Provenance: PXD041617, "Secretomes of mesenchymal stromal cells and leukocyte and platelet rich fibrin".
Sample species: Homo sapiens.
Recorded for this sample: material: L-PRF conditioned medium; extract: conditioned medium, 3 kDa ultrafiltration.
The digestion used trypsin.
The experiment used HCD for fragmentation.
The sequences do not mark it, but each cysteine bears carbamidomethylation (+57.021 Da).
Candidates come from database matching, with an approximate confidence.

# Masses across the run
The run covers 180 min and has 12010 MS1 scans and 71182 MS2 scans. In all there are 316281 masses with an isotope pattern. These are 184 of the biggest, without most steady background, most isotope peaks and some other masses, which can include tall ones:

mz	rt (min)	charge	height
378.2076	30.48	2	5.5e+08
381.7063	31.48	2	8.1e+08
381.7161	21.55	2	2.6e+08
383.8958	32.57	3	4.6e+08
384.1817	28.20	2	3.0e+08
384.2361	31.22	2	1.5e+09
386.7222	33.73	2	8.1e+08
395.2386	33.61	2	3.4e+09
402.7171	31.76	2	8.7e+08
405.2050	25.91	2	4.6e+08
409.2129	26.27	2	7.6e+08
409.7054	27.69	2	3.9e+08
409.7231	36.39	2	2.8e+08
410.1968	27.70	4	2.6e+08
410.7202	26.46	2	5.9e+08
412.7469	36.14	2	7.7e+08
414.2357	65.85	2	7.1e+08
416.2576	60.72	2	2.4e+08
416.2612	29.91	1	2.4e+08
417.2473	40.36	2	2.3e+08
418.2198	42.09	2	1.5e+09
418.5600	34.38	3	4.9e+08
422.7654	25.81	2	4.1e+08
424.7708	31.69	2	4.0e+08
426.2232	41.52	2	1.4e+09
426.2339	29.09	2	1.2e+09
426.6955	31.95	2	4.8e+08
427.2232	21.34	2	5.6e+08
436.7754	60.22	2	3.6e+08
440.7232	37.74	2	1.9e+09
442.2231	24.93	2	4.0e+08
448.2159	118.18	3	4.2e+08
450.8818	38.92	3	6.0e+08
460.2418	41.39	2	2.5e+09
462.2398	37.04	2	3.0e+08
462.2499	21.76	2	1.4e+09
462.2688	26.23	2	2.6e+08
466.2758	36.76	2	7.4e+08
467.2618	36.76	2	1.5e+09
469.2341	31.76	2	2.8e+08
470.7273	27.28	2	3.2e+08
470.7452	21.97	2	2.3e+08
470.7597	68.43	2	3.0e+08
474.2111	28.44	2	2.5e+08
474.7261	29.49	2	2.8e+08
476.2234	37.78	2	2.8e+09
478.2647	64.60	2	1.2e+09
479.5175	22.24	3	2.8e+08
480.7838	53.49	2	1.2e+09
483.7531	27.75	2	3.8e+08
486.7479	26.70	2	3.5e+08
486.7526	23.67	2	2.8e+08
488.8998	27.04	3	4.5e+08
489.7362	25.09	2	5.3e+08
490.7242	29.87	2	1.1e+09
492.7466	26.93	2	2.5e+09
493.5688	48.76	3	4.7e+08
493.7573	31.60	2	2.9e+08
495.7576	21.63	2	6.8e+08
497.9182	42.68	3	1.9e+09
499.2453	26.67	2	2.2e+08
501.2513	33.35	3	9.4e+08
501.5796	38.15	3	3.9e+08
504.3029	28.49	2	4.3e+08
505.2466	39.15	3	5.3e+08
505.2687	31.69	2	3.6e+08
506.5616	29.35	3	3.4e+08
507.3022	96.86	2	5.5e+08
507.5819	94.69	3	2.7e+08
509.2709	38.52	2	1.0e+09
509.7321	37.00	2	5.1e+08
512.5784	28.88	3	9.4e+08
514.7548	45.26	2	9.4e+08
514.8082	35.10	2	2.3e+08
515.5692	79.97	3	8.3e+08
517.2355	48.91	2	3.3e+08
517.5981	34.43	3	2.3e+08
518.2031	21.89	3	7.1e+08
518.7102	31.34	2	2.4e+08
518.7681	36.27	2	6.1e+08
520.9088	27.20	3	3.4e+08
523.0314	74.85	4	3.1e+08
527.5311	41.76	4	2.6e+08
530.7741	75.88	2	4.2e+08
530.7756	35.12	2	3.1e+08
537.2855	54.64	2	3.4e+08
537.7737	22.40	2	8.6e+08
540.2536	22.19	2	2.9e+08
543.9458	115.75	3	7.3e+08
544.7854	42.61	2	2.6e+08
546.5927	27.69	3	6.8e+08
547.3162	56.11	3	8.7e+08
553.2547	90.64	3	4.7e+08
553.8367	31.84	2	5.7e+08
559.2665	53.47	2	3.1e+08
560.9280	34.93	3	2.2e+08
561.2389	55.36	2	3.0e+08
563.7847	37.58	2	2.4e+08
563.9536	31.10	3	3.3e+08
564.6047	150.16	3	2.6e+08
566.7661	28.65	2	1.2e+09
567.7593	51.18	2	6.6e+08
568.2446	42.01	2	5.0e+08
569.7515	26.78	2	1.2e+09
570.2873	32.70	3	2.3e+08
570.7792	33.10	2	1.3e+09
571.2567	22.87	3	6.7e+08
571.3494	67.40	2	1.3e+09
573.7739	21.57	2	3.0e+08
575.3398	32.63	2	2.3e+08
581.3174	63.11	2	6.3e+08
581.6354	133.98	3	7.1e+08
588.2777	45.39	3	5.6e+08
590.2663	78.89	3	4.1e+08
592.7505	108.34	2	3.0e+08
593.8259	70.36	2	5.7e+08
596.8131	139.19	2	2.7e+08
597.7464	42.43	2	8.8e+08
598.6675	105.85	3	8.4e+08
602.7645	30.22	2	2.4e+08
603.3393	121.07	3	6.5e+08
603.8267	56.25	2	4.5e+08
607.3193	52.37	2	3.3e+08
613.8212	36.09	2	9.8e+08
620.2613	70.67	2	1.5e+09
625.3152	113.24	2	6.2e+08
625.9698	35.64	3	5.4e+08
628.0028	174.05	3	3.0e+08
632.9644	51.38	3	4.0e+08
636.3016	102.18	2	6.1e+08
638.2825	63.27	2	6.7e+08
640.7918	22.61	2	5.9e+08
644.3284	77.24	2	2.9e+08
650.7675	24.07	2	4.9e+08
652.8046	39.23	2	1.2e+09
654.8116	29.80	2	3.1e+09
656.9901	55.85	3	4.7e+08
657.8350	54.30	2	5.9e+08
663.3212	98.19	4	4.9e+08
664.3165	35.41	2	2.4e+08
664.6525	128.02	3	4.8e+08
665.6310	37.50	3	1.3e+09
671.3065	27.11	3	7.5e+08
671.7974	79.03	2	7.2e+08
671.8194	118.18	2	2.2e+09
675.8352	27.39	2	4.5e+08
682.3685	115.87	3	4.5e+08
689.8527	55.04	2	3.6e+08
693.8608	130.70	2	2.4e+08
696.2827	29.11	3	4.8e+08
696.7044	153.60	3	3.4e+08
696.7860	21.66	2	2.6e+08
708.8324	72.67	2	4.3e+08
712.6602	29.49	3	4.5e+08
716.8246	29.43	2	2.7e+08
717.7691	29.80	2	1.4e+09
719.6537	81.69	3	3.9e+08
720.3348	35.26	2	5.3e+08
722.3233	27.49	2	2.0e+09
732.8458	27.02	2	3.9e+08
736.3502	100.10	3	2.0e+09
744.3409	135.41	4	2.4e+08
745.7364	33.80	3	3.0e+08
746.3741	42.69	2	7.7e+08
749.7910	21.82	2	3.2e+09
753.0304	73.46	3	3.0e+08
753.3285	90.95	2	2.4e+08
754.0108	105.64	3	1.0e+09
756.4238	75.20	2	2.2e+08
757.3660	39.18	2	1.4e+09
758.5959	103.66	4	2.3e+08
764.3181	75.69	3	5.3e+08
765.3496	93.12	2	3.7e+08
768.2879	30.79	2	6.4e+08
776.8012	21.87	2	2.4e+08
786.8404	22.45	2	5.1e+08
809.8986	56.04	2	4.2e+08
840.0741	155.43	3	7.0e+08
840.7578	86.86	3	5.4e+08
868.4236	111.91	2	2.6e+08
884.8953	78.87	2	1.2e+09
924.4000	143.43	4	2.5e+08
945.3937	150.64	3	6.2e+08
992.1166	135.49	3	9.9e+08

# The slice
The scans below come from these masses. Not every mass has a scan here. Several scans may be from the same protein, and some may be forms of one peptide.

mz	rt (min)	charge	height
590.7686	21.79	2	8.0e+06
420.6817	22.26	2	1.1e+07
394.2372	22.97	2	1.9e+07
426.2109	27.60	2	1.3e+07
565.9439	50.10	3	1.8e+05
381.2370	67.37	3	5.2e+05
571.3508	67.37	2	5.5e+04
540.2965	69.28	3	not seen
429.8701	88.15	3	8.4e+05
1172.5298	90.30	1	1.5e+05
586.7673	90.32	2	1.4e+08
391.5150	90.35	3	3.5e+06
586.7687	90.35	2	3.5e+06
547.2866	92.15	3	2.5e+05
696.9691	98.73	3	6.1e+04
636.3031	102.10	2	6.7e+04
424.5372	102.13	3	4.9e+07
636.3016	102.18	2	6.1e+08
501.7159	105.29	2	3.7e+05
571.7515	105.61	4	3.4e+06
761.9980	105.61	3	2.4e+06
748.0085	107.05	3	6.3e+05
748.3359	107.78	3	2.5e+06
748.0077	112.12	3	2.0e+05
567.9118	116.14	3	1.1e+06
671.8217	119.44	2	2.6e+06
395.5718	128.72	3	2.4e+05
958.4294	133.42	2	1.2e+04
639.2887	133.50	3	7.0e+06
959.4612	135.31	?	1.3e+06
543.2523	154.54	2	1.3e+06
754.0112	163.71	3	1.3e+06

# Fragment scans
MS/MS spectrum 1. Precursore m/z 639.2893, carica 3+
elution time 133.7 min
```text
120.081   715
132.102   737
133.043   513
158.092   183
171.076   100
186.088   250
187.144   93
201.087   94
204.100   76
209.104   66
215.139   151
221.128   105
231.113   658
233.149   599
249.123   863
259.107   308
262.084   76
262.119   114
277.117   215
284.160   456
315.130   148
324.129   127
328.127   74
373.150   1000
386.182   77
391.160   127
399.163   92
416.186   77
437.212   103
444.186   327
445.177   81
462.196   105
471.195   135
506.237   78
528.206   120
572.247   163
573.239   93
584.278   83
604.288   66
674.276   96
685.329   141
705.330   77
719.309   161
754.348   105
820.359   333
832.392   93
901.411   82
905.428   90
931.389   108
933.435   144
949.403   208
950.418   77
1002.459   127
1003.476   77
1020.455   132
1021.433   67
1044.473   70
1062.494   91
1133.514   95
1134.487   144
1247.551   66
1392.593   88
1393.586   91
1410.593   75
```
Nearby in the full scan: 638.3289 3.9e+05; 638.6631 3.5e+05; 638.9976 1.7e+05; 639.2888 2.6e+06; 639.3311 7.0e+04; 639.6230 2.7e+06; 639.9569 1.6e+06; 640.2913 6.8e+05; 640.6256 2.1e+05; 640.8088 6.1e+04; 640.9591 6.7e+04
Putative IDs:
- EFNAETFTFHADICTL - good, 90%
Peaks accounted for: 120.081 [imm(F)], 132.102 [y1], 133.043 [imm(C(cam))], 158.092 [int NA-CO], 186.088 [int NA], 201.087 [int AE], 209.104 [int HA], 215.139 [y2-H2O], 233.149 [y2], 249.123 [a2], 259.107 [b2-H2O], 262.084 [int CT], 262.119 [int FN], 277.117 [b2], 315.130 [int NAE], 324.129 [int HAD], 373.150 [b3-H2O], 386.182 [int TFH], 391.160 [b3], 437.212 [int HADI], 444.186 [b4-H2O], 462.196 [b4], 471.195 [int FHAD], 674.276 [b6-H2O], 754.348 [y13-H2O++], 1392.593 [b12-H2O], 1393.586 [b12-H2O 13C], 1410.593 [b12]

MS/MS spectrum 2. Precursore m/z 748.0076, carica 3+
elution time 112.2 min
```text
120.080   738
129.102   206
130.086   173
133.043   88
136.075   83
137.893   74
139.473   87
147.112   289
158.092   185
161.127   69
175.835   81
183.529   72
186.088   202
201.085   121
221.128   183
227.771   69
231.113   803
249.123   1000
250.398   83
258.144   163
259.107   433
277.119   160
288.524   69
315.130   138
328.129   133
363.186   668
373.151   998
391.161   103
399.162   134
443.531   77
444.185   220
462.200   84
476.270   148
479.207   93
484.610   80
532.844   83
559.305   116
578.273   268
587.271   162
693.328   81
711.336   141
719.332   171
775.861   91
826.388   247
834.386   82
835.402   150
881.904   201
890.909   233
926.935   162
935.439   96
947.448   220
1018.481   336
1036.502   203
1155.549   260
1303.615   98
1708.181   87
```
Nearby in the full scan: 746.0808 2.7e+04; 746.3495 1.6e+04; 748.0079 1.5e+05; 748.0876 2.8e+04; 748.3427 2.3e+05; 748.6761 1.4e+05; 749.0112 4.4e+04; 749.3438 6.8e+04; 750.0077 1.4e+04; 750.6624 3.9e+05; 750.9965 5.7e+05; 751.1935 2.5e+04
Putative IDs: no confident match

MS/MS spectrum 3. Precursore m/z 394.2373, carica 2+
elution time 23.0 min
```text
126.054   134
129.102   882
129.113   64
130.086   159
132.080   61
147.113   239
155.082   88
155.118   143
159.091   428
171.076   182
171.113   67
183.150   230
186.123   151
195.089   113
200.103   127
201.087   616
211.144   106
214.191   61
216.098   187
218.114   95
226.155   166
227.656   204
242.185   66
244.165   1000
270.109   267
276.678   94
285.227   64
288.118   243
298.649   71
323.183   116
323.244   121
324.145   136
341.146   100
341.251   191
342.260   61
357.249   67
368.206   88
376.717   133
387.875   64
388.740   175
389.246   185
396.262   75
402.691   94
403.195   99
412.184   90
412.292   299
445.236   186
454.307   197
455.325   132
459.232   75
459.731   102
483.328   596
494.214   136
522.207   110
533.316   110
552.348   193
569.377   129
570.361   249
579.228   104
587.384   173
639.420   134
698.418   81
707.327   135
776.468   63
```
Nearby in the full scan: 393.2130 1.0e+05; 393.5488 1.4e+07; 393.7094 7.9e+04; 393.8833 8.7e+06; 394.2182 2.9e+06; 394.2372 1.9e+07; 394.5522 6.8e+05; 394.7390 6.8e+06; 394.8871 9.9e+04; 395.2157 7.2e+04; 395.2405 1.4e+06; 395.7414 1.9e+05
Putative IDs:
- KLVAASQA - firm, 99%
Peaks accounted for: 200.103 [y2-H2O], 201.087 [y2-NH3], 214.191 [a2], 218.114 [y2], 242.185 [b2], 276.678 [b6-H2O++], 288.118 [y3-NH3], 323.244 [b3-H2O], 341.251 [b3], 412.292 [b4], 483.328 [b5], 552.348 [b6-H2O], 570.361 [b6], 698.418 [b7]

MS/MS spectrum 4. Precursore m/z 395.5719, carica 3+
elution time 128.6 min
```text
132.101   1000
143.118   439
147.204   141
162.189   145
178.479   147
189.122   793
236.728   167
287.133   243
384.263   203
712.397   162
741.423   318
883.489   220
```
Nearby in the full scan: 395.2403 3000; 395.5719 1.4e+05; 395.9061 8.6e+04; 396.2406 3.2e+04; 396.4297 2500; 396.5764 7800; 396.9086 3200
Putative IDs:
- [+43.0058]-KLVAASQAALGL - speculative, 35%
- something else - fair, 65%
Peaks accounted for: 132.101 [y1], 189.122 [y2], 287.133 [int ASQ], 384.263 [b3], 712.397 [y8-H2O], 741.423 [b7], 883.489 [b9]

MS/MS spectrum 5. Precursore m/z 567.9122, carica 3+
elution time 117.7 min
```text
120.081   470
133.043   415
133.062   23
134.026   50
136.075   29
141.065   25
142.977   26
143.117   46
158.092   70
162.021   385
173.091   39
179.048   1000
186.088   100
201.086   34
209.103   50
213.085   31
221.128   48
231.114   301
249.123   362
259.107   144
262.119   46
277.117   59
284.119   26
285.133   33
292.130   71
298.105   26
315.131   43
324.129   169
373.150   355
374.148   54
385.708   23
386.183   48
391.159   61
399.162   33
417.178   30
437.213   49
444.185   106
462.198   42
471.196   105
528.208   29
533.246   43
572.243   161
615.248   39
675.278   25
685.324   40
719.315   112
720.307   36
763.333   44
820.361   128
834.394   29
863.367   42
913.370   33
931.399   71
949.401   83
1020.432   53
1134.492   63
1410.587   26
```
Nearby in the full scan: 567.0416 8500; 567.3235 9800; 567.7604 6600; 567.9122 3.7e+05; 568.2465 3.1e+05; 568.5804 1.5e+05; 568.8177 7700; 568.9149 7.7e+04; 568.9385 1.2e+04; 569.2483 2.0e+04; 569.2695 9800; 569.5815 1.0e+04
Relative to scan 1, this peptide measures about 214.13 Da lighter. Shared peaks include scan 1's b2, b3, b4 and b12.
Putative IDs:
- EFNAETFTFHADIC - firm, 99%
Peaks accounted for: 120.081 [imm(F)], 133.043 [imm(C(cam))], 158.092 [int NA-CO], 173.091 [int AE-CO], 179.048 [y1], 186.088 [int NA], 201.086 [int AE], 209.103 [int HA], 249.123 [a2], 259.107 [b2-H2O], 262.119 [int FN], 277.117 [b2], 285.133 [int FH], 292.130 [y2], 315.131 [int NAE], 324.129 [int HAD], 373.150 [b3-H2O], 386.183 [int TFH], 391.159 [b3], 437.213 [int HADI], 444.185 [b4-H2O], 462.198 [b4], 471.196 [int FHAD], 533.246 [int FTFH], 615.248 [y5], 863.367 [y7], 1410.587 [b12]

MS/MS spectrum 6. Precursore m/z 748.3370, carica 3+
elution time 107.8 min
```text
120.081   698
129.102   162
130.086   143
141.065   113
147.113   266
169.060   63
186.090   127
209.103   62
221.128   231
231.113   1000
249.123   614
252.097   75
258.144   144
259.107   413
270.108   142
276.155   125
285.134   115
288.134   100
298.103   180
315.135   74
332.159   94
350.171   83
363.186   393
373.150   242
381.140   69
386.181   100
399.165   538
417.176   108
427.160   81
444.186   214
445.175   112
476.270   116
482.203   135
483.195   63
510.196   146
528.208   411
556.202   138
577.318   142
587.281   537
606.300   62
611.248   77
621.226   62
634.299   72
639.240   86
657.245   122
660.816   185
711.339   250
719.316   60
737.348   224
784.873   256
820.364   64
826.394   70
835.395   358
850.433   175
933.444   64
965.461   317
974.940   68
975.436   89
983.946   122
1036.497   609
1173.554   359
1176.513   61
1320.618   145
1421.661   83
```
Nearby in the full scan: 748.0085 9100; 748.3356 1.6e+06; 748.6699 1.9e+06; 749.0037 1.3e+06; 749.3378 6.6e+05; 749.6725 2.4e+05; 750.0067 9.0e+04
Putative IDs:
- EFN[-17.0265]AETFTFHADICTLSEK - speculative, 30%
- something else - fair, 70%
Peaks accounted for: 120.081 [imm(F)], 129.102 [y1-H2O], 130.086 [y1-NH3], 141.065 [int N[-17.0265]A-CO], 147.113 [y1], 169.060 [int N[-17.0265]A], 209.103 [int HA], 249.123 [a2], 258.144 [y2-H2O], 259.107 [b2-H2O], 276.155 [y2], 285.134 [int FH], 298.103 [int N[-17.0265]AE], 332.159 [int TFT-H2O], 350.171 [int TFT], 363.186 [y3], 386.181 [int TFH], 417.176 [a4], 427.160 [b4-H2O], 445.175 [b4], 476.270 [y4], 556.202 [b5-H2O], 577.318 [y5], 587.281 [y10++], 657.245 [b6-H2O], 660.816 [y11++], 711.339 [y12++], 737.348 [y6], 784.873 [y13++], 826.394 [y14-H2O++], 835.395 [y14++], 850.433 [y7], 965.461 [y8], 974.940 [y17-H2O++], 975.436 [y17-H2O++ 13C], 983.946 [y17++], 1036.497 [y9], 1173.554 [y10], 1320.618 [y11], 1421.661 [y12]

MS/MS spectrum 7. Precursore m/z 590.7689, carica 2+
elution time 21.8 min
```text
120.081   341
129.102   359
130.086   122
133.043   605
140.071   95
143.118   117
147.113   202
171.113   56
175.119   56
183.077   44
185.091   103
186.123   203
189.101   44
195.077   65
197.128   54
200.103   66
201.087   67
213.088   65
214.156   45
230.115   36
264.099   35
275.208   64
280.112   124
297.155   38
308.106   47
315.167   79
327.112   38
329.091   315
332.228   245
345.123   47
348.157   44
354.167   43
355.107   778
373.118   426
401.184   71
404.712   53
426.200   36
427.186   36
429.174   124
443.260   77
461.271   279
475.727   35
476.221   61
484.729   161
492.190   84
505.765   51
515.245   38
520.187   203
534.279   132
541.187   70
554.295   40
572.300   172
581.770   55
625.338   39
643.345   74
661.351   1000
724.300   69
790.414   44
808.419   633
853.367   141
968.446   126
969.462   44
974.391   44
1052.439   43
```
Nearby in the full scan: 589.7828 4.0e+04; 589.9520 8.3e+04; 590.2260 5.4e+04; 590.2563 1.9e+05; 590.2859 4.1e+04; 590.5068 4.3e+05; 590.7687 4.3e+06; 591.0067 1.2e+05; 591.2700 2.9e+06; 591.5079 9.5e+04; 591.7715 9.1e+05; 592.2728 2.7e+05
Putative IDs:
- [-18.0106]-ETCFAEEGKK - fair, 75%
- something else - speculative, 25%
Peaks accounted for: 120.081 [imm(F)], 129.102 [y1-H2O], 130.086 [y1-NH3], 133.043 [imm(C(cam))], 147.113 [y1], 183.077 [int AE-H2O], 185.091 [a2], 186.123 [int GK], 195.077 [b2-H2O], 201.087 [int AE], 213.088 [b2], 275.208 [y2], 280.112 [int CF-CO], 297.155 [int EGK-H2O], 308.106 [int CF], 315.167 [int EGK], 332.228 [y3], 345.123 [a3], 348.157 [int FAE], 355.107 [b3-H2O], 373.118 [b3], 404.712 [y7++], 443.260 [y4-H2O], 461.271 [y4], 475.727 [y8-H2O++], 484.729 [y8++], 492.190 [a4], 520.187 [b4], 572.300 [y5-H2O], 643.345 [y6-H2O], 661.351 [y6], 790.414 [y7-H2O], 808.419 [y7], 968.446 [y8]

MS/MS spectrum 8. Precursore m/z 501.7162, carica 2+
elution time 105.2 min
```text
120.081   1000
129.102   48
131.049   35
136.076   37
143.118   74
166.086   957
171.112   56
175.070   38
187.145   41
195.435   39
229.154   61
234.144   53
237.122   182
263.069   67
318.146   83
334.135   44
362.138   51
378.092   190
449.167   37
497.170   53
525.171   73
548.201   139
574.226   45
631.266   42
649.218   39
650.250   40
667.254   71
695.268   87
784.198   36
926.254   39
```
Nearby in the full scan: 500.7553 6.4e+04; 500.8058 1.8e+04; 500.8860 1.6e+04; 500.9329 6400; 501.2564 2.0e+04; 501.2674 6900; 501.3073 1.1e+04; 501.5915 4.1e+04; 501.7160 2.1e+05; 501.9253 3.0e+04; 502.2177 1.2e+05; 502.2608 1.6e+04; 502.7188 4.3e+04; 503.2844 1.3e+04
Putative IDs:
- AVM[+15.9949]DDFAAF - firm, 99%
Peaks accounted for: 120.081 [imm(F)], 143.118 [a2], 166.086 [y1], 171.112 [b2], 237.122 [y2], 263.069 [int M[+15.9949]D], 318.146 [b3], 362.138 [int VM[+15.9949]D], 378.092 [int M[+15.9949]DD], 449.167 [int DDFA], 548.201 [b5], 631.266 [b6-CH4SO], 695.268 [b6]

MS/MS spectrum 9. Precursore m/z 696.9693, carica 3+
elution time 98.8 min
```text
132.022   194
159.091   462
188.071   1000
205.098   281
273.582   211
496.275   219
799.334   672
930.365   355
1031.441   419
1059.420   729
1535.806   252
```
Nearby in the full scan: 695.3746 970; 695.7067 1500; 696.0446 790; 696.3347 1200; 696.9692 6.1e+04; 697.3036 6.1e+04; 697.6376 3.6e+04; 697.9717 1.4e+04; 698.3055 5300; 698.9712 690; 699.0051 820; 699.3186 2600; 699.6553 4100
Putative IDs:
- SRDNGPDGMEPEGVIESNW - tentative, 60%
- something else - tentative, 40%
Peaks accounted for: 159.091 [imm(W)], 205.098 [y1], 496.275 [int PEGVI], 799.334 [b8], 930.365 [b9], 1059.420 [b10]

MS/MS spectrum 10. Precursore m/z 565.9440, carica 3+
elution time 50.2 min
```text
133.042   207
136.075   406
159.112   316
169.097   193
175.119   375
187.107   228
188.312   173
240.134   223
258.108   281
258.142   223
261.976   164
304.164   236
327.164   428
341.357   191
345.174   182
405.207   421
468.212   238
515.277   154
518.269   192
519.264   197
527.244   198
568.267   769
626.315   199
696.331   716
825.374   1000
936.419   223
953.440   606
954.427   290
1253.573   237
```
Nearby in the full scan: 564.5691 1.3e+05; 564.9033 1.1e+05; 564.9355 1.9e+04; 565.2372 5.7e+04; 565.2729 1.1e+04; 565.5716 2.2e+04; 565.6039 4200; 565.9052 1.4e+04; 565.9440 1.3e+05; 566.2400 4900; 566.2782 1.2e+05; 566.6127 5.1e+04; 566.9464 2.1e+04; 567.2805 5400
Putative IDs:
- VSASVAEVQEQYTER - firm, 99%
Peaks accounted for: 136.075 [imm(Y)], 159.112 [a2], 169.097 [b2-H2O], 175.119 [y1], 187.107 [b2], 240.134 [b3-H2O], 258.108 [int QE], 258.142 [b3], 304.164 [y2], 327.164 [b4-H2O], 345.174 [b4], 405.207 [y3], 468.212 [y7-H2O++], 515.277 [b6], 568.267 [y4], 626.315 [b7-H2O], 696.331 [y5], 825.374 [y6], 936.419 [y7-NH3], 953.440 [y7]

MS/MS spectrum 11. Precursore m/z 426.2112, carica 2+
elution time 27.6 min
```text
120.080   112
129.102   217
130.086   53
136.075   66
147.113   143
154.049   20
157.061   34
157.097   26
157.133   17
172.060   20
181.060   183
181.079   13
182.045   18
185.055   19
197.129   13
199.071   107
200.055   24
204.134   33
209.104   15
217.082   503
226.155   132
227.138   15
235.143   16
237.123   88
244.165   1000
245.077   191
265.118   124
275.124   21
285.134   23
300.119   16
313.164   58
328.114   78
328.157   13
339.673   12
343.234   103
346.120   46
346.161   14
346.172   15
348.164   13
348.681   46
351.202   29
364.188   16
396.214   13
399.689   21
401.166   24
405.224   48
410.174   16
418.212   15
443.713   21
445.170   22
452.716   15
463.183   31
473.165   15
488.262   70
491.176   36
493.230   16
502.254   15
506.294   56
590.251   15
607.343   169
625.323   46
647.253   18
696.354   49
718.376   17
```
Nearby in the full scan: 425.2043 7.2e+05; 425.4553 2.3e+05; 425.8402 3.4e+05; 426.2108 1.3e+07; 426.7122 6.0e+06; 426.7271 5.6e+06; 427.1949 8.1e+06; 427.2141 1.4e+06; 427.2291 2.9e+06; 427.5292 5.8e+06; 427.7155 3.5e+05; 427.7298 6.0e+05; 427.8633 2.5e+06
Putative IDs:
- DETYVPK - firm, 98%
Peaks accounted for: 129.102 [y1-H2O], 130.086 [y1-NH3], 136.075 [imm(Y)], 147.113 [y1], 197.129 [int VP], 217.082 [a2], 226.155 [y2-H2O], 227.138 [y2-NH3], 237.123 [int TY-CO], 244.165 [y2], 245.077 [b2], 265.118 [int TY], 328.114 [b3-H2O], 343.234 [y3], 346.120 [b3], 364.188 [int TYV], 491.176 [b4-H2O], 493.230 [int ETYV], 506.294 [y4], 590.251 [b5-H2O], 607.343 [y5], 718.376 [y6-H2O]

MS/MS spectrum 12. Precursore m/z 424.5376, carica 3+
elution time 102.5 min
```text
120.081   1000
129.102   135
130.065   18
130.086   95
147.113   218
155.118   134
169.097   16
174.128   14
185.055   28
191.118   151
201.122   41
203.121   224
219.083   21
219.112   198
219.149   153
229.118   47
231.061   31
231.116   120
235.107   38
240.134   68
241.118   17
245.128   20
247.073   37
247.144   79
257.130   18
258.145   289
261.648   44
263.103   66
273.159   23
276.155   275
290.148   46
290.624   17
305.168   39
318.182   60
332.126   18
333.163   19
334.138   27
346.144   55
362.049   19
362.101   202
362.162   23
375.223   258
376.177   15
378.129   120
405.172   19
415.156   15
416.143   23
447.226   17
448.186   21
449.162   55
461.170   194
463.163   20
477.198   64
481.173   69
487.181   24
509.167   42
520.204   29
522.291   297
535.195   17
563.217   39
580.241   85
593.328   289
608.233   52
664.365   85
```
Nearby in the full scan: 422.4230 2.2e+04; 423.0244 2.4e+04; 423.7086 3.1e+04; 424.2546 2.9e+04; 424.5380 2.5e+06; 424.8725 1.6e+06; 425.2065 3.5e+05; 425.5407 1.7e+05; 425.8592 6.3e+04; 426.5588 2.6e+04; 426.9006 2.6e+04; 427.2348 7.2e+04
Putative IDs:
- VMDDFAAFVEK - firm, 99%
Peaks accounted for: 120.081 [imm(F)], 129.102 [y1-H2O], 130.086 [y1-NH3], 147.113 [y1], 191.118 [int FA-CO], 201.122 [int VE-CO], 203.121 [a2], 219.112 [int FA], 219.149 [int FV-CO], 229.118 [int VE], 231.061 [int DD], 231.116 [b2], 235.107 [int DF-CO], 247.073 [int MD], 247.144 [int FV], 258.145 [y2-H2O], 261.648 [y4++], 263.103 [int DF], 276.155 [y2], 290.148 [int FAA], 318.182 [int AFV], 334.138 [int DFA], 346.144 [b3], 362.101 [int MDD], 375.223 [y3], 378.129 [int DDF], 447.226 [int AFVE], 461.170 [b4], 509.167 [int MDDF], 522.291 [y4], 580.241 [a5], 593.328 [y5], 608.233 [b5], 664.365 [y6]

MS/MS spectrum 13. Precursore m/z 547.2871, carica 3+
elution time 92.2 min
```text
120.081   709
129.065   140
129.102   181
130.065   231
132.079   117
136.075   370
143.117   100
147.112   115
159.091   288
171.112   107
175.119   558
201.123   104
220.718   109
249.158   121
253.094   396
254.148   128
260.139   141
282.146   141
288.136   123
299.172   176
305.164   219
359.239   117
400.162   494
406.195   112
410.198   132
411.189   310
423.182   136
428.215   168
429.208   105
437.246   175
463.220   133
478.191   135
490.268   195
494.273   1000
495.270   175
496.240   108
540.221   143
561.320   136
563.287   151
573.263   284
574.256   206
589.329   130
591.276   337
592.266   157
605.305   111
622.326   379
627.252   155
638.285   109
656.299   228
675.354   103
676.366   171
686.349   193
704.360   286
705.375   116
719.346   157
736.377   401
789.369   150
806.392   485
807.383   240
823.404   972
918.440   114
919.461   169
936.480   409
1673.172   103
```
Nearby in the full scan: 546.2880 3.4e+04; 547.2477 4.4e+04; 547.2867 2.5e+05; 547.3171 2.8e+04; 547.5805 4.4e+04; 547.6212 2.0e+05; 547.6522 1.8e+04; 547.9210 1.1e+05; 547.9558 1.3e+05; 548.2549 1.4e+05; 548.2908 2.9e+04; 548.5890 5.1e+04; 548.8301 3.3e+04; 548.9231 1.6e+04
Putative IDs:
- QGIEYILSNQGYVR - firm, 99%
Peaks accounted for: 136.075 [imm(Y)], 143.117 [int GI-CO], 171.112 [int GI], 175.119 [y1], 201.123 [int LS], 282.146 [b3-NH3], 299.172 [b3], 406.195 [int IEY], 410.198 [b4-H2O], 411.189 [b4-NH3], 428.215 [b4], 437.246 [y3], 463.220 [int GIEY], 494.273 [y4], 573.263 [b5-H2O], 574.256 [b5-NH3], 591.276 [b5], 605.305 [y5-NH3], 622.326 [y5], 676.366 [a6], 686.349 [b6-H2O], 704.360 [b6], 719.346 [y6-NH3], 736.377 [y6], 806.392 [y7-NH3], 823.404 [y7], 919.461 [y8-NH3], 936.480 [y8]

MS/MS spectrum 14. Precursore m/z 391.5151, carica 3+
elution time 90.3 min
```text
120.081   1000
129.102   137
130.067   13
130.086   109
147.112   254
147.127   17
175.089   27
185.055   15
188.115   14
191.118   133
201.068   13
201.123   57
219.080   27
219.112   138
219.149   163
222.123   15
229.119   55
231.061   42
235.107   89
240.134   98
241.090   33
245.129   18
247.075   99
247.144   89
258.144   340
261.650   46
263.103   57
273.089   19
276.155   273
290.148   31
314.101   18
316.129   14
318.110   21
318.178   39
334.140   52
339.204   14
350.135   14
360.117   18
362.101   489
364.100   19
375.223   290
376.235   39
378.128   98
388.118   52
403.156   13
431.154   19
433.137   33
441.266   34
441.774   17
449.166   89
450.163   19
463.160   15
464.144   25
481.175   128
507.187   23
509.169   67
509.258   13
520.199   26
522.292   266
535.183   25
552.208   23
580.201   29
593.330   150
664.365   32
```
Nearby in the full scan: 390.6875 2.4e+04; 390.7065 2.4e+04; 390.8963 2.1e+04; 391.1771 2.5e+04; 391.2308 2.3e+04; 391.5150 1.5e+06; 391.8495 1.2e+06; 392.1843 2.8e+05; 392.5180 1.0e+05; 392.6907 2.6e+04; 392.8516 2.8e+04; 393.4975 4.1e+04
Against scan 12, the neutral mass is about 99.07 Da lighter. Recurring here: that scan's y1, y2, y3, y4, y4++, y5 and y6. Moved by the same mass: that scan's b3 to 247.075 (b2 here), b4 to 362.101 (b3 here), b5 to 509.169 (b4 here).
Putative IDs:
- MDDFAAFVEK - firm, 99%
Peaks accounted for: 120.081 [imm(F)], 129.102 [y1-H2O], 130.067 [y2-NH3++], 130.086 [y1-NH3], 147.112 [y1], 188.115 [y3++], 191.118 [int FA-CO], 201.123 [int VE-CO], 219.080 [a2], 219.112 [int FA], 219.149 [int FV-CO], 229.119 [int VE], 231.061 [int DD], 235.107 [int DF-CO], 247.075 [b2], 247.144 [int FV], 258.144 [y2-H2O], 261.650 [y4++], 263.103 [int DF], 276.155 [y2], 290.148 [int FAA], 318.178 [int AFV], 334.140 [int DFA], 362.101 [b3], 375.223 [y3], 378.128 [int DDF], 449.166 [int DDFA], 481.175 [a4], 509.169 [b4], 522.292 [y4], 552.208 [a5], 580.201 [b5], 593.330 [y5], 664.365 [y6]

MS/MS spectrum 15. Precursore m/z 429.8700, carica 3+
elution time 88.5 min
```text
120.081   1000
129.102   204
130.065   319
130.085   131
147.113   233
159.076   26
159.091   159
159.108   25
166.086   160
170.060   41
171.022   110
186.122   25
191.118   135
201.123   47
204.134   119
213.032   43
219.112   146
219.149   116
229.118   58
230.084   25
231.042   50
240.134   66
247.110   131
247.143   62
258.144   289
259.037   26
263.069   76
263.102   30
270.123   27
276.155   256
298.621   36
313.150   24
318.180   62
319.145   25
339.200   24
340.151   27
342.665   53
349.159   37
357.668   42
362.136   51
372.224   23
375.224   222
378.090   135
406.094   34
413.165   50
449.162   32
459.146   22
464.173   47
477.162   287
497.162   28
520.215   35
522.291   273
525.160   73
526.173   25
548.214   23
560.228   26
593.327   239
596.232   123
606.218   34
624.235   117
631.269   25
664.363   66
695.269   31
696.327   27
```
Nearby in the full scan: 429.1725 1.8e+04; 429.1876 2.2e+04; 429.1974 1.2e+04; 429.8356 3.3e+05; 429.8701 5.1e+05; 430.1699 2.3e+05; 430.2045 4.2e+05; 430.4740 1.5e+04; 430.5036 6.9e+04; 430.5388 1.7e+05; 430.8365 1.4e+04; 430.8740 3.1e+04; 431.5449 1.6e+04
Compared with scan 12, the neutral mass is about 16.00 Da heavier. Shared peaks include that scan's y1, y2, y3, y4, y5 and y6. Shifted by that mass: that scan's b2 to 247.110, b3 to 362.136, b4 to 477.162, b5 to 624.235.
Putative IDs:
- VM[+15.9949]DDFAAFVEK - firm, 99%
Peaks accounted for: 120.081 [imm(F)], 129.102 [y1-H2O], 130.085 [y1-NH3], 147.113 [y1], 201.123 [int VE-CO], 219.112 [a2], 219.149 [int FV-CO], 229.118 [int VE], 247.110 [b2], 247.143 [int FV], 258.144 [y2-H2O], 263.069 [int M[+15.9949]D], 263.102 [int DF], 276.155 [y2], 318.180 [int AFV], 362.136 [b3], 375.224 [y3], 413.165 [b4-CH4SO], 449.162 [int DDFA], 459.146 [b4-H2O], 477.162 [b4], 522.291 [y4], 525.160 [int M[+15.9949]DDF], 593.327 [y5], 606.218 [b5-H2O], 624.235 [b5], 631.269 [b6-CH4SO], 664.363 [y6], 695.269 [b6]

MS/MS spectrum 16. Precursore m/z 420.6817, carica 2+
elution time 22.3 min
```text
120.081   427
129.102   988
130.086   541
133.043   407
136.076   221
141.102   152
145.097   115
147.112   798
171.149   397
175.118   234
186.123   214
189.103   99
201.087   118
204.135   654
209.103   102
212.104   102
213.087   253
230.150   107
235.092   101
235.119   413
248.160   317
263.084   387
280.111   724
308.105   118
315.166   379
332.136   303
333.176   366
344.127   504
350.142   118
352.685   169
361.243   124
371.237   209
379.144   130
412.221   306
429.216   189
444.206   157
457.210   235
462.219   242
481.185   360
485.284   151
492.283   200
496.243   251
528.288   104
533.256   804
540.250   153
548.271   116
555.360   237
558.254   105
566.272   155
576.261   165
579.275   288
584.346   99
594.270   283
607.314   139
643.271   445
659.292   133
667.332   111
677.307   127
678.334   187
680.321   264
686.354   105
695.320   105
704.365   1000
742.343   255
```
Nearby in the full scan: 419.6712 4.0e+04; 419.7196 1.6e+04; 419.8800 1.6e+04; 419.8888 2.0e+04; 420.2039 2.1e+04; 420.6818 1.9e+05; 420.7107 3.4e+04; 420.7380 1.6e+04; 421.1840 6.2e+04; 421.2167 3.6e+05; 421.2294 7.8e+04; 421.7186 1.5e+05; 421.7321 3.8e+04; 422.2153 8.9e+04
Putative IDs:
- CFAEEGK - firm, 99%
Peaks accounted for: 120.081 [imm(F)], 129.102 [y1-H2O], 130.086 [y1-NH3], 133.043 [a1], 147.112 [y1], 186.123 [y2-H2O], 204.135 [y2], 280.111 [a2], 308.105 [b2], 315.166 [y3-H2O], 333.176 [y3], 379.144 [b3], 444.206 [y4-H2O], 462.219 [y4], 533.256 [y5], 680.321 [y6]

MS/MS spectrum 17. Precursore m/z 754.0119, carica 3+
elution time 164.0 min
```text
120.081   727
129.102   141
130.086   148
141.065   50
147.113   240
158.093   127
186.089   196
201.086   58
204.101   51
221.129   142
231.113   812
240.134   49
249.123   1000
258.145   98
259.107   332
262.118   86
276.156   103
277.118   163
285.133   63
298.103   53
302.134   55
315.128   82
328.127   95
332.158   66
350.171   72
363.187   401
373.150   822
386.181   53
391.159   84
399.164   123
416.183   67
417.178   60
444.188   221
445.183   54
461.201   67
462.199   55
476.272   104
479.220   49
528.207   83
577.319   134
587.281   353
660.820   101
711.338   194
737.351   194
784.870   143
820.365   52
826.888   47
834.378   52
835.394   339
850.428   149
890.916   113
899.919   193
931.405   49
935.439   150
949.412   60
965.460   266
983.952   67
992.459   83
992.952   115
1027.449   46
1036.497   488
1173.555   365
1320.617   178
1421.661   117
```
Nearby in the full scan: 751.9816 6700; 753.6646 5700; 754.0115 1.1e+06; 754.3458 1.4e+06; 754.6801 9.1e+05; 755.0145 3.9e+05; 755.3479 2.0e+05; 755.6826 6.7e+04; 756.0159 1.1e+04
Compared with scan 1, the neutral mass is about 344.17 Da heavier. The peaks in common include that scan's b2, b3 and b4. Moved by the same mass: that scan's y1 to 476.272 (y4 here), y2 to 577.319 (y5 here).
Putative IDs:
- EFNAETFTFHADICTLSEK - firm, 99%
Peaks accounted for: 120.081 [imm(F)], 129.102 [y1-H2O], 130.086 [y1-NH3], 147.113 [y1], 158.093 [int NA-CO], 186.089 [int NA], 201.086 [int AE], 249.123 [a2], 258.145 [y2-H2O], 259.107 [b2-H2O], 262.118 [int FN], 276.156 [y2], 277.118 [b2], 285.133 [int FH], 302.134 [int AET], 315.128 [int NAE], 332.158 [int TFT-H2O], 350.171 [int TFT], 363.187 [y3], 373.150 [b3-H2O], 386.181 [int TFH], 391.159 [b3], 444.188 [b4-H2O], 462.199 [b4], 476.272 [y4], 577.319 [y5], 587.281 [y10++], 660.820 [y11++], 711.338 [y12++], 737.351 [y6], 784.870 [y13++], 826.888 [y14-NH3++], 835.394 [y14++], 850.428 [y7], 890.916 [y15-H2O++], 899.919 [y15++], 935.439 [y16++], 949.412 [b16++], 965.460 [y8], 992.459 [y17++], 992.952 [b17++], 1036.497 [y9], 1173.555 [y10], 1320.617 [y11], 1421.661 [y12]

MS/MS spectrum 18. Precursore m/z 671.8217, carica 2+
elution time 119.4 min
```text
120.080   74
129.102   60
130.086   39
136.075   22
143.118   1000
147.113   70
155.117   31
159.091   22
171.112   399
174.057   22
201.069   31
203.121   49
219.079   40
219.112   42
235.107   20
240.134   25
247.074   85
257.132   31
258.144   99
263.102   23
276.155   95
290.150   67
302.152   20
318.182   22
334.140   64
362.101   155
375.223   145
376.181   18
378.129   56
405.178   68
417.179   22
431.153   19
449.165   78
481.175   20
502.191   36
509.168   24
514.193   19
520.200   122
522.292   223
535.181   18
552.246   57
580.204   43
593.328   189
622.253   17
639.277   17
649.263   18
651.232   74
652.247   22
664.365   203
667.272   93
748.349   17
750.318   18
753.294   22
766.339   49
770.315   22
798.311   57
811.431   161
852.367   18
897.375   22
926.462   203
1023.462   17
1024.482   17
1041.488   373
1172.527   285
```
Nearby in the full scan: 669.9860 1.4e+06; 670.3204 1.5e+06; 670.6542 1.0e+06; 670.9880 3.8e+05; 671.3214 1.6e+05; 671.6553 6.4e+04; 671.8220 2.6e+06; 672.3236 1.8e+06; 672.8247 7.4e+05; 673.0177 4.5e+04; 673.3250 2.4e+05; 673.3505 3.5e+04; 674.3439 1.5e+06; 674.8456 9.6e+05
Relative to scan 12, this peptide measures about 71.04 Da heavier. Shared peaks include scan 12's y1, y2, y3, y4, y5 and y6. Moved by the same mass: that scan's b2 to 302.152 (b3 here), b3 to 417.179 (b4 here).
Putative IDs:
- AVMDDFAAFVEK - firm, 99%
Peaks accounted for: 120.080 [imm(F)], 129.102 [y1-H2O], 130.086 [y1-NH3], 143.118 [a2], 147.113 [y1], 171.112 [b2], 219.079 [int MD-CO], 219.112 [int FA], 235.107 [int DF-CO], 247.074 [int MD], 258.144 [y2-H2O], 263.102 [int DF], 276.155 [y2], 290.150 [int FAA], 302.152 [b3], 318.182 [int AFV], 334.140 [int DFA], 362.101 [int MDD], 375.223 [y3], 378.129 [int DDF], 405.178 [int DFAA], 417.179 [b4], 449.165 [int DDFA], 509.168 [int MDDF], 514.193 [b5-H2O], 522.292 [y4], 593.328 [y5], 664.365 [y6], 750.318 [b7], 811.431 [y7], 926.462 [y8], 1041.488 [y9], 1172.527 [y10]

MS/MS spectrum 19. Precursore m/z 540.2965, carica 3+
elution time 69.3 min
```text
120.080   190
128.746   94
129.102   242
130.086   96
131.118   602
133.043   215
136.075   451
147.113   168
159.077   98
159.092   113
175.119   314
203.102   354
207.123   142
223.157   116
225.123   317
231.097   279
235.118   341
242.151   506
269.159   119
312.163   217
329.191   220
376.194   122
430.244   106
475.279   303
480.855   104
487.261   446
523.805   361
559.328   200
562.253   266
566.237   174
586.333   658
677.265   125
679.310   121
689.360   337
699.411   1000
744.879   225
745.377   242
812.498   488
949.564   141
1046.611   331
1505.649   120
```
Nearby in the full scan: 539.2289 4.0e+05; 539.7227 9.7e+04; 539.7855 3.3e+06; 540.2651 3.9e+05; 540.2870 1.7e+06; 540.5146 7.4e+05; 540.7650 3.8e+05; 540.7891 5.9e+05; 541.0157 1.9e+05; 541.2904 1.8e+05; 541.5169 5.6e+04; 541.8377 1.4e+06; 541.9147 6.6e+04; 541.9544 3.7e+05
Putative IDs:
- LQMEAPHIIVGTPGR - firm, 99%
Peaks accounted for: 159.077 [int GT], 175.119 [y1], 207.123 [int PH-CO], 225.123 [b2-NH3], 235.118 [int PH], 242.151 [b2], 312.163 [y3-NH3], 329.191 [y3], 430.244 [y4], 475.279 [y9++], 487.261 [y5], 523.805 [y10++], 559.328 [y11++], 586.333 [y6], 689.360 [y13++], 699.411 [y7], 744.879 [y14-NH3++], 745.377 [y14-NH3++ 13C], 812.498 [y8], 949.564 [y9], 1046.611 [y10]

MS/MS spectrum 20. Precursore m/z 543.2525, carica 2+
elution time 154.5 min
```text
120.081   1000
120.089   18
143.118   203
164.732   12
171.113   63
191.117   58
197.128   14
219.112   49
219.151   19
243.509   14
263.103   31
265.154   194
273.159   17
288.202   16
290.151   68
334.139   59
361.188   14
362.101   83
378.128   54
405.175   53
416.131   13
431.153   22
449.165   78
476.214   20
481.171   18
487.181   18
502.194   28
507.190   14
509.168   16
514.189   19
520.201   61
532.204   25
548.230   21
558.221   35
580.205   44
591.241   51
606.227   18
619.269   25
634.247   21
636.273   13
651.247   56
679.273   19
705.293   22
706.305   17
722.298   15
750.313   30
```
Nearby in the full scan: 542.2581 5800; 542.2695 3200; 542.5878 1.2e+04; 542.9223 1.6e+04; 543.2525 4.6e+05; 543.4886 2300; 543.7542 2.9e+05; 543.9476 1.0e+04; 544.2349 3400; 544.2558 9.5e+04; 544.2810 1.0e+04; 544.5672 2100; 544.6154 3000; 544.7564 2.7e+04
Relative to scan 18, the neutral mass is about 257.14 Da lighter. The peaks in common include scan 18's b2 and b7. Shifted by that mass: scan 18's y4 to 265.154 (y2 here).
Putative IDs:
- AVMDDFAAFV - firm, 98%
Peaks accounted for: 120.081 [imm(F)], 143.118 [a2], 171.113 [b2], 191.117 [int FA-CO], 219.112 [int FA], 263.103 [int DF], 265.154 [y2], 290.151 [int FAA], 334.139 [int DFA], 362.101 [int MDD], 378.128 [int DDF], 405.175 [int DFAA], 449.165 [int DDFA], 509.168 [int MDDF], 532.204 [b5], 679.273 [b6], 750.313 [b7]

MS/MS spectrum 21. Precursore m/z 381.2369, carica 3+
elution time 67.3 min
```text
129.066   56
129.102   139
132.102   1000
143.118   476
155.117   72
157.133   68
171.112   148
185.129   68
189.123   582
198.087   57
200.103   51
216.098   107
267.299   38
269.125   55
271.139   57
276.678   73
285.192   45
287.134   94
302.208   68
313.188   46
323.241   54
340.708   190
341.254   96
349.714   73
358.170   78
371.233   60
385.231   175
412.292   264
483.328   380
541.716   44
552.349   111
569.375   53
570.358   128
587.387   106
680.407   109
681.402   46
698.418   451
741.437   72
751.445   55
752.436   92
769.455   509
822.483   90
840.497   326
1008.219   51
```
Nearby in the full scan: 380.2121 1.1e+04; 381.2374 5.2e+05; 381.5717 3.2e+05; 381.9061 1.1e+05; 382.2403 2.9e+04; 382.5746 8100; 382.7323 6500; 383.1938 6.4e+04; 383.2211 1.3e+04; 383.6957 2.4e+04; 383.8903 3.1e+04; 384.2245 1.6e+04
Compared with scan 3, the neutral mass is about 354.23 Da heavier. The peaks in common include scan 3's b3, b4, b5, b6 and b7.
Putative IDs:
- KLVAASQAALGL - firm, 99%
Peaks accounted for: 132.102 [y1], 157.133 [int AL-CO], 171.112 [y2-H2O], 185.129 [int AL], 189.123 [y2], 198.087 [int SQ-H2O], 200.103 [int QA], 216.098 [int SQ], 269.125 [int ASQ-H2O], 271.139 [int QAA], 276.678 [b6-H2O++], 287.134 [int ASQ], 302.208 [y3], 313.188 [int AALG], 323.241 [b3-H2O], 340.708 [b7-H2O++], 341.254 [b3], 349.714 [b7++], 358.170 [int AASQ], 385.231 [b8++], 412.292 [b4], 483.328 [b5], 552.349 [b6-H2O], 570.358 [b6], 680.407 [b7-H2O], 698.418 [b7], 751.445 [b8-H2O], 752.436 [b8-NH3], 769.455 [b8], 822.483 [b9-H2O], 840.497 [b9]

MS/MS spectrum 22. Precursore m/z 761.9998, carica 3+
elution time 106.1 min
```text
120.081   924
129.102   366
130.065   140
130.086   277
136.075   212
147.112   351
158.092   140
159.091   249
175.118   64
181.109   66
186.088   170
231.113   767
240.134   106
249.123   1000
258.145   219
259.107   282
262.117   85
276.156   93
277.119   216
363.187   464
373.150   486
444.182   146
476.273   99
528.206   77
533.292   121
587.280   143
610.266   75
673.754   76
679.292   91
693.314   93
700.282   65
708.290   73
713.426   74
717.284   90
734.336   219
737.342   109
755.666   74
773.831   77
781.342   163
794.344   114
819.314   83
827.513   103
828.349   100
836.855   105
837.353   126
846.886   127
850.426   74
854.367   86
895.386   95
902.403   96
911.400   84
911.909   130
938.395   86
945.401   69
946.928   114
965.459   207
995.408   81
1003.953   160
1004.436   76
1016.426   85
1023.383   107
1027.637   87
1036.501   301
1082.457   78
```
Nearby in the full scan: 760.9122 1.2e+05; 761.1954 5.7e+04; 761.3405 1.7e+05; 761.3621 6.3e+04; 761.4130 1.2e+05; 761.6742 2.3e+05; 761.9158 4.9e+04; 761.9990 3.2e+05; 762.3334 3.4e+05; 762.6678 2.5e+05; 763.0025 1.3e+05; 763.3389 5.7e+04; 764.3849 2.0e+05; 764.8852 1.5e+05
Relative to scan 17, this peptide measures about 23.96 Da heavier. Shared peaks include scan 17's y2, y3, y4, y6, y7, y8, y9 and y10++. Shifted by that mass, divided by the ion's charge: scan 17's y15++ to 911.909, y17++ to 1004.436.
Putative IDs:
- EFNAETFTFHADICTLSEK plus an aluminium ion in place of three protons (+23.958 Da), site not determined - good, 90%
Peaks accounted for: 120.081 [imm(F)], 129.102 [y1-H2O], 130.086 [y1-NH3], 147.112 [y1], 158.092 [int NA-CO], 186.088 [int NA], 249.123 [a2], 258.145 [y2-H2O], 259.107 [b2-H2O], 262.117 [int FN], 276.156 [y2], 277.119 [b2], 363.187 [y3], 373.150 [b3-H2O], 444.182 [b4-H2O], 476.273 [y4], 587.280 [y10++], 737.342 [y6], 850.426 [y7], 911.909 [y15++], 938.395 [y16-H2O++], 965.459 [y8], 1004.436 [y17++], 1036.501 [y9]

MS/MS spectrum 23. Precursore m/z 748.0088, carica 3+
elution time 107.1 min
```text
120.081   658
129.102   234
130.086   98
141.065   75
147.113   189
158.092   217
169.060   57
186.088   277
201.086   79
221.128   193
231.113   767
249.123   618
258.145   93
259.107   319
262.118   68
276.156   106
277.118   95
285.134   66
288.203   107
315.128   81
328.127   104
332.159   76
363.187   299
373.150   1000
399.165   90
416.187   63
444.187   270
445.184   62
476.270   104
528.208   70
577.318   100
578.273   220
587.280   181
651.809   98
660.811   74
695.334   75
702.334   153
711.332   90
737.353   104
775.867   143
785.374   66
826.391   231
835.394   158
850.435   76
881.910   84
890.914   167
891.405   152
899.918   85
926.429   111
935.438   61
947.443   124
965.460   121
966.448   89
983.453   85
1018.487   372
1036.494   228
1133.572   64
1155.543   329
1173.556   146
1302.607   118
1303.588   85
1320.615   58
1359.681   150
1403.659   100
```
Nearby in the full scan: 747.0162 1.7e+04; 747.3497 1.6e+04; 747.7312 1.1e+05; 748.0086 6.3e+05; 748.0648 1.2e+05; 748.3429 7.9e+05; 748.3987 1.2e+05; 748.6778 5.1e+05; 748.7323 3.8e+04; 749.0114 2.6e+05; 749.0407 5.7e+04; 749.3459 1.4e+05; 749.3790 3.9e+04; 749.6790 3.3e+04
Putative IDs: no reliable match

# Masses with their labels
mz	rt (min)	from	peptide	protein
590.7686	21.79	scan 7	[-18.0106]-ETCFAEEGKK (uncertain)	ALB, if the peptide is right
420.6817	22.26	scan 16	CFAEEGK	ALB
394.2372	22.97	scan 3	KLVAASQA	ALB
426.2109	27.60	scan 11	DETYVPK	ALB
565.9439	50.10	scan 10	VSASVAEVQEQYTER	INF2
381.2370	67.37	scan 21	KLVAASQAALGL	ALB
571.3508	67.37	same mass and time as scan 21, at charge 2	KLVAASQAALGL	ALB
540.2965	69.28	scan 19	LQMEAPHIIVGTPGR	EIF4A1
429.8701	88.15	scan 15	VM[+15.9949]DDFAAFVEK	ALB
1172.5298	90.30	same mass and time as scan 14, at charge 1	MDDFAAFVEK	ALB
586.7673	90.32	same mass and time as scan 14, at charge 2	MDDFAAFVEK	ALB
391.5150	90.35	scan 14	MDDFAAFVEK	ALB
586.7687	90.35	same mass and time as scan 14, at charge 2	MDDFAAFVEK	ALB
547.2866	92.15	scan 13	QGIEYILSNQGYVR	INF2
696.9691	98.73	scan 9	SRDNGPDGMEPEGVIESNW (uncertain)	EIF4A1, if the peptide is right
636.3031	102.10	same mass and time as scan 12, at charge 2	VMDDFAAFVEK	ALB
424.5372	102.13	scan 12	VMDDFAAFVEK	ALB
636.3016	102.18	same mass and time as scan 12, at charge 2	VMDDFAAFVEK	ALB
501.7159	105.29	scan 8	AVM[+15.9949]DDFAAF	ALB
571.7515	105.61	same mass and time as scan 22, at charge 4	EFNAETFTFHADICTLSEK with an aluminium ion in place of three protons (+23.958 Da); the site is not settled	ALB
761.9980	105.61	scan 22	EFNAETFTFHADICTLSEK with an aluminium ion in place of three protons (+23.958 Da) (unlocalised)	ALB
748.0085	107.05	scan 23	unlabelled	-
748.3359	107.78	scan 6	EFN[-17.0265]AETFTFHADICTLSEK (only a guess)	ALB, if the peptide is right
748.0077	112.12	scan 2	unlabelled	-
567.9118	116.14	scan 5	EFNAETFTFHADIC	ALB
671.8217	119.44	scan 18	AVMDDFAAFVEK	ALB
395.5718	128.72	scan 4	[+43.0058]-KLVAASQAALGL (only a guess)	ALB, if the peptide is right
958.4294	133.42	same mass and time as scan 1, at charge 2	EFNAETFTFHADICTL	ALB
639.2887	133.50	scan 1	EFNAETFTFHADICTL	ALB
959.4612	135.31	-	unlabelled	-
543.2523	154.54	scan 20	AVMDDFAAFV	ALB
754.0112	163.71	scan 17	EFNAETFTFHADICTLSEK	ALB

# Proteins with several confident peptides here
- Scans 1, 3, 5, 8, 11, 12, 14, 15, 16, 17, 18, 20, 21 and 22: 12 peptides of Albumin (ALB, P02768). These scans cover residues 518-543, 570-581 and 591-609 of its 609 residues. Scans 4, 6 and 7 may belong here too.
- Scans 10 and 13: 2 peptides of Inverted formin-2 (INF2, Q27J81). These scans cover residues 113-126 and 854-868 of its 1249 residues.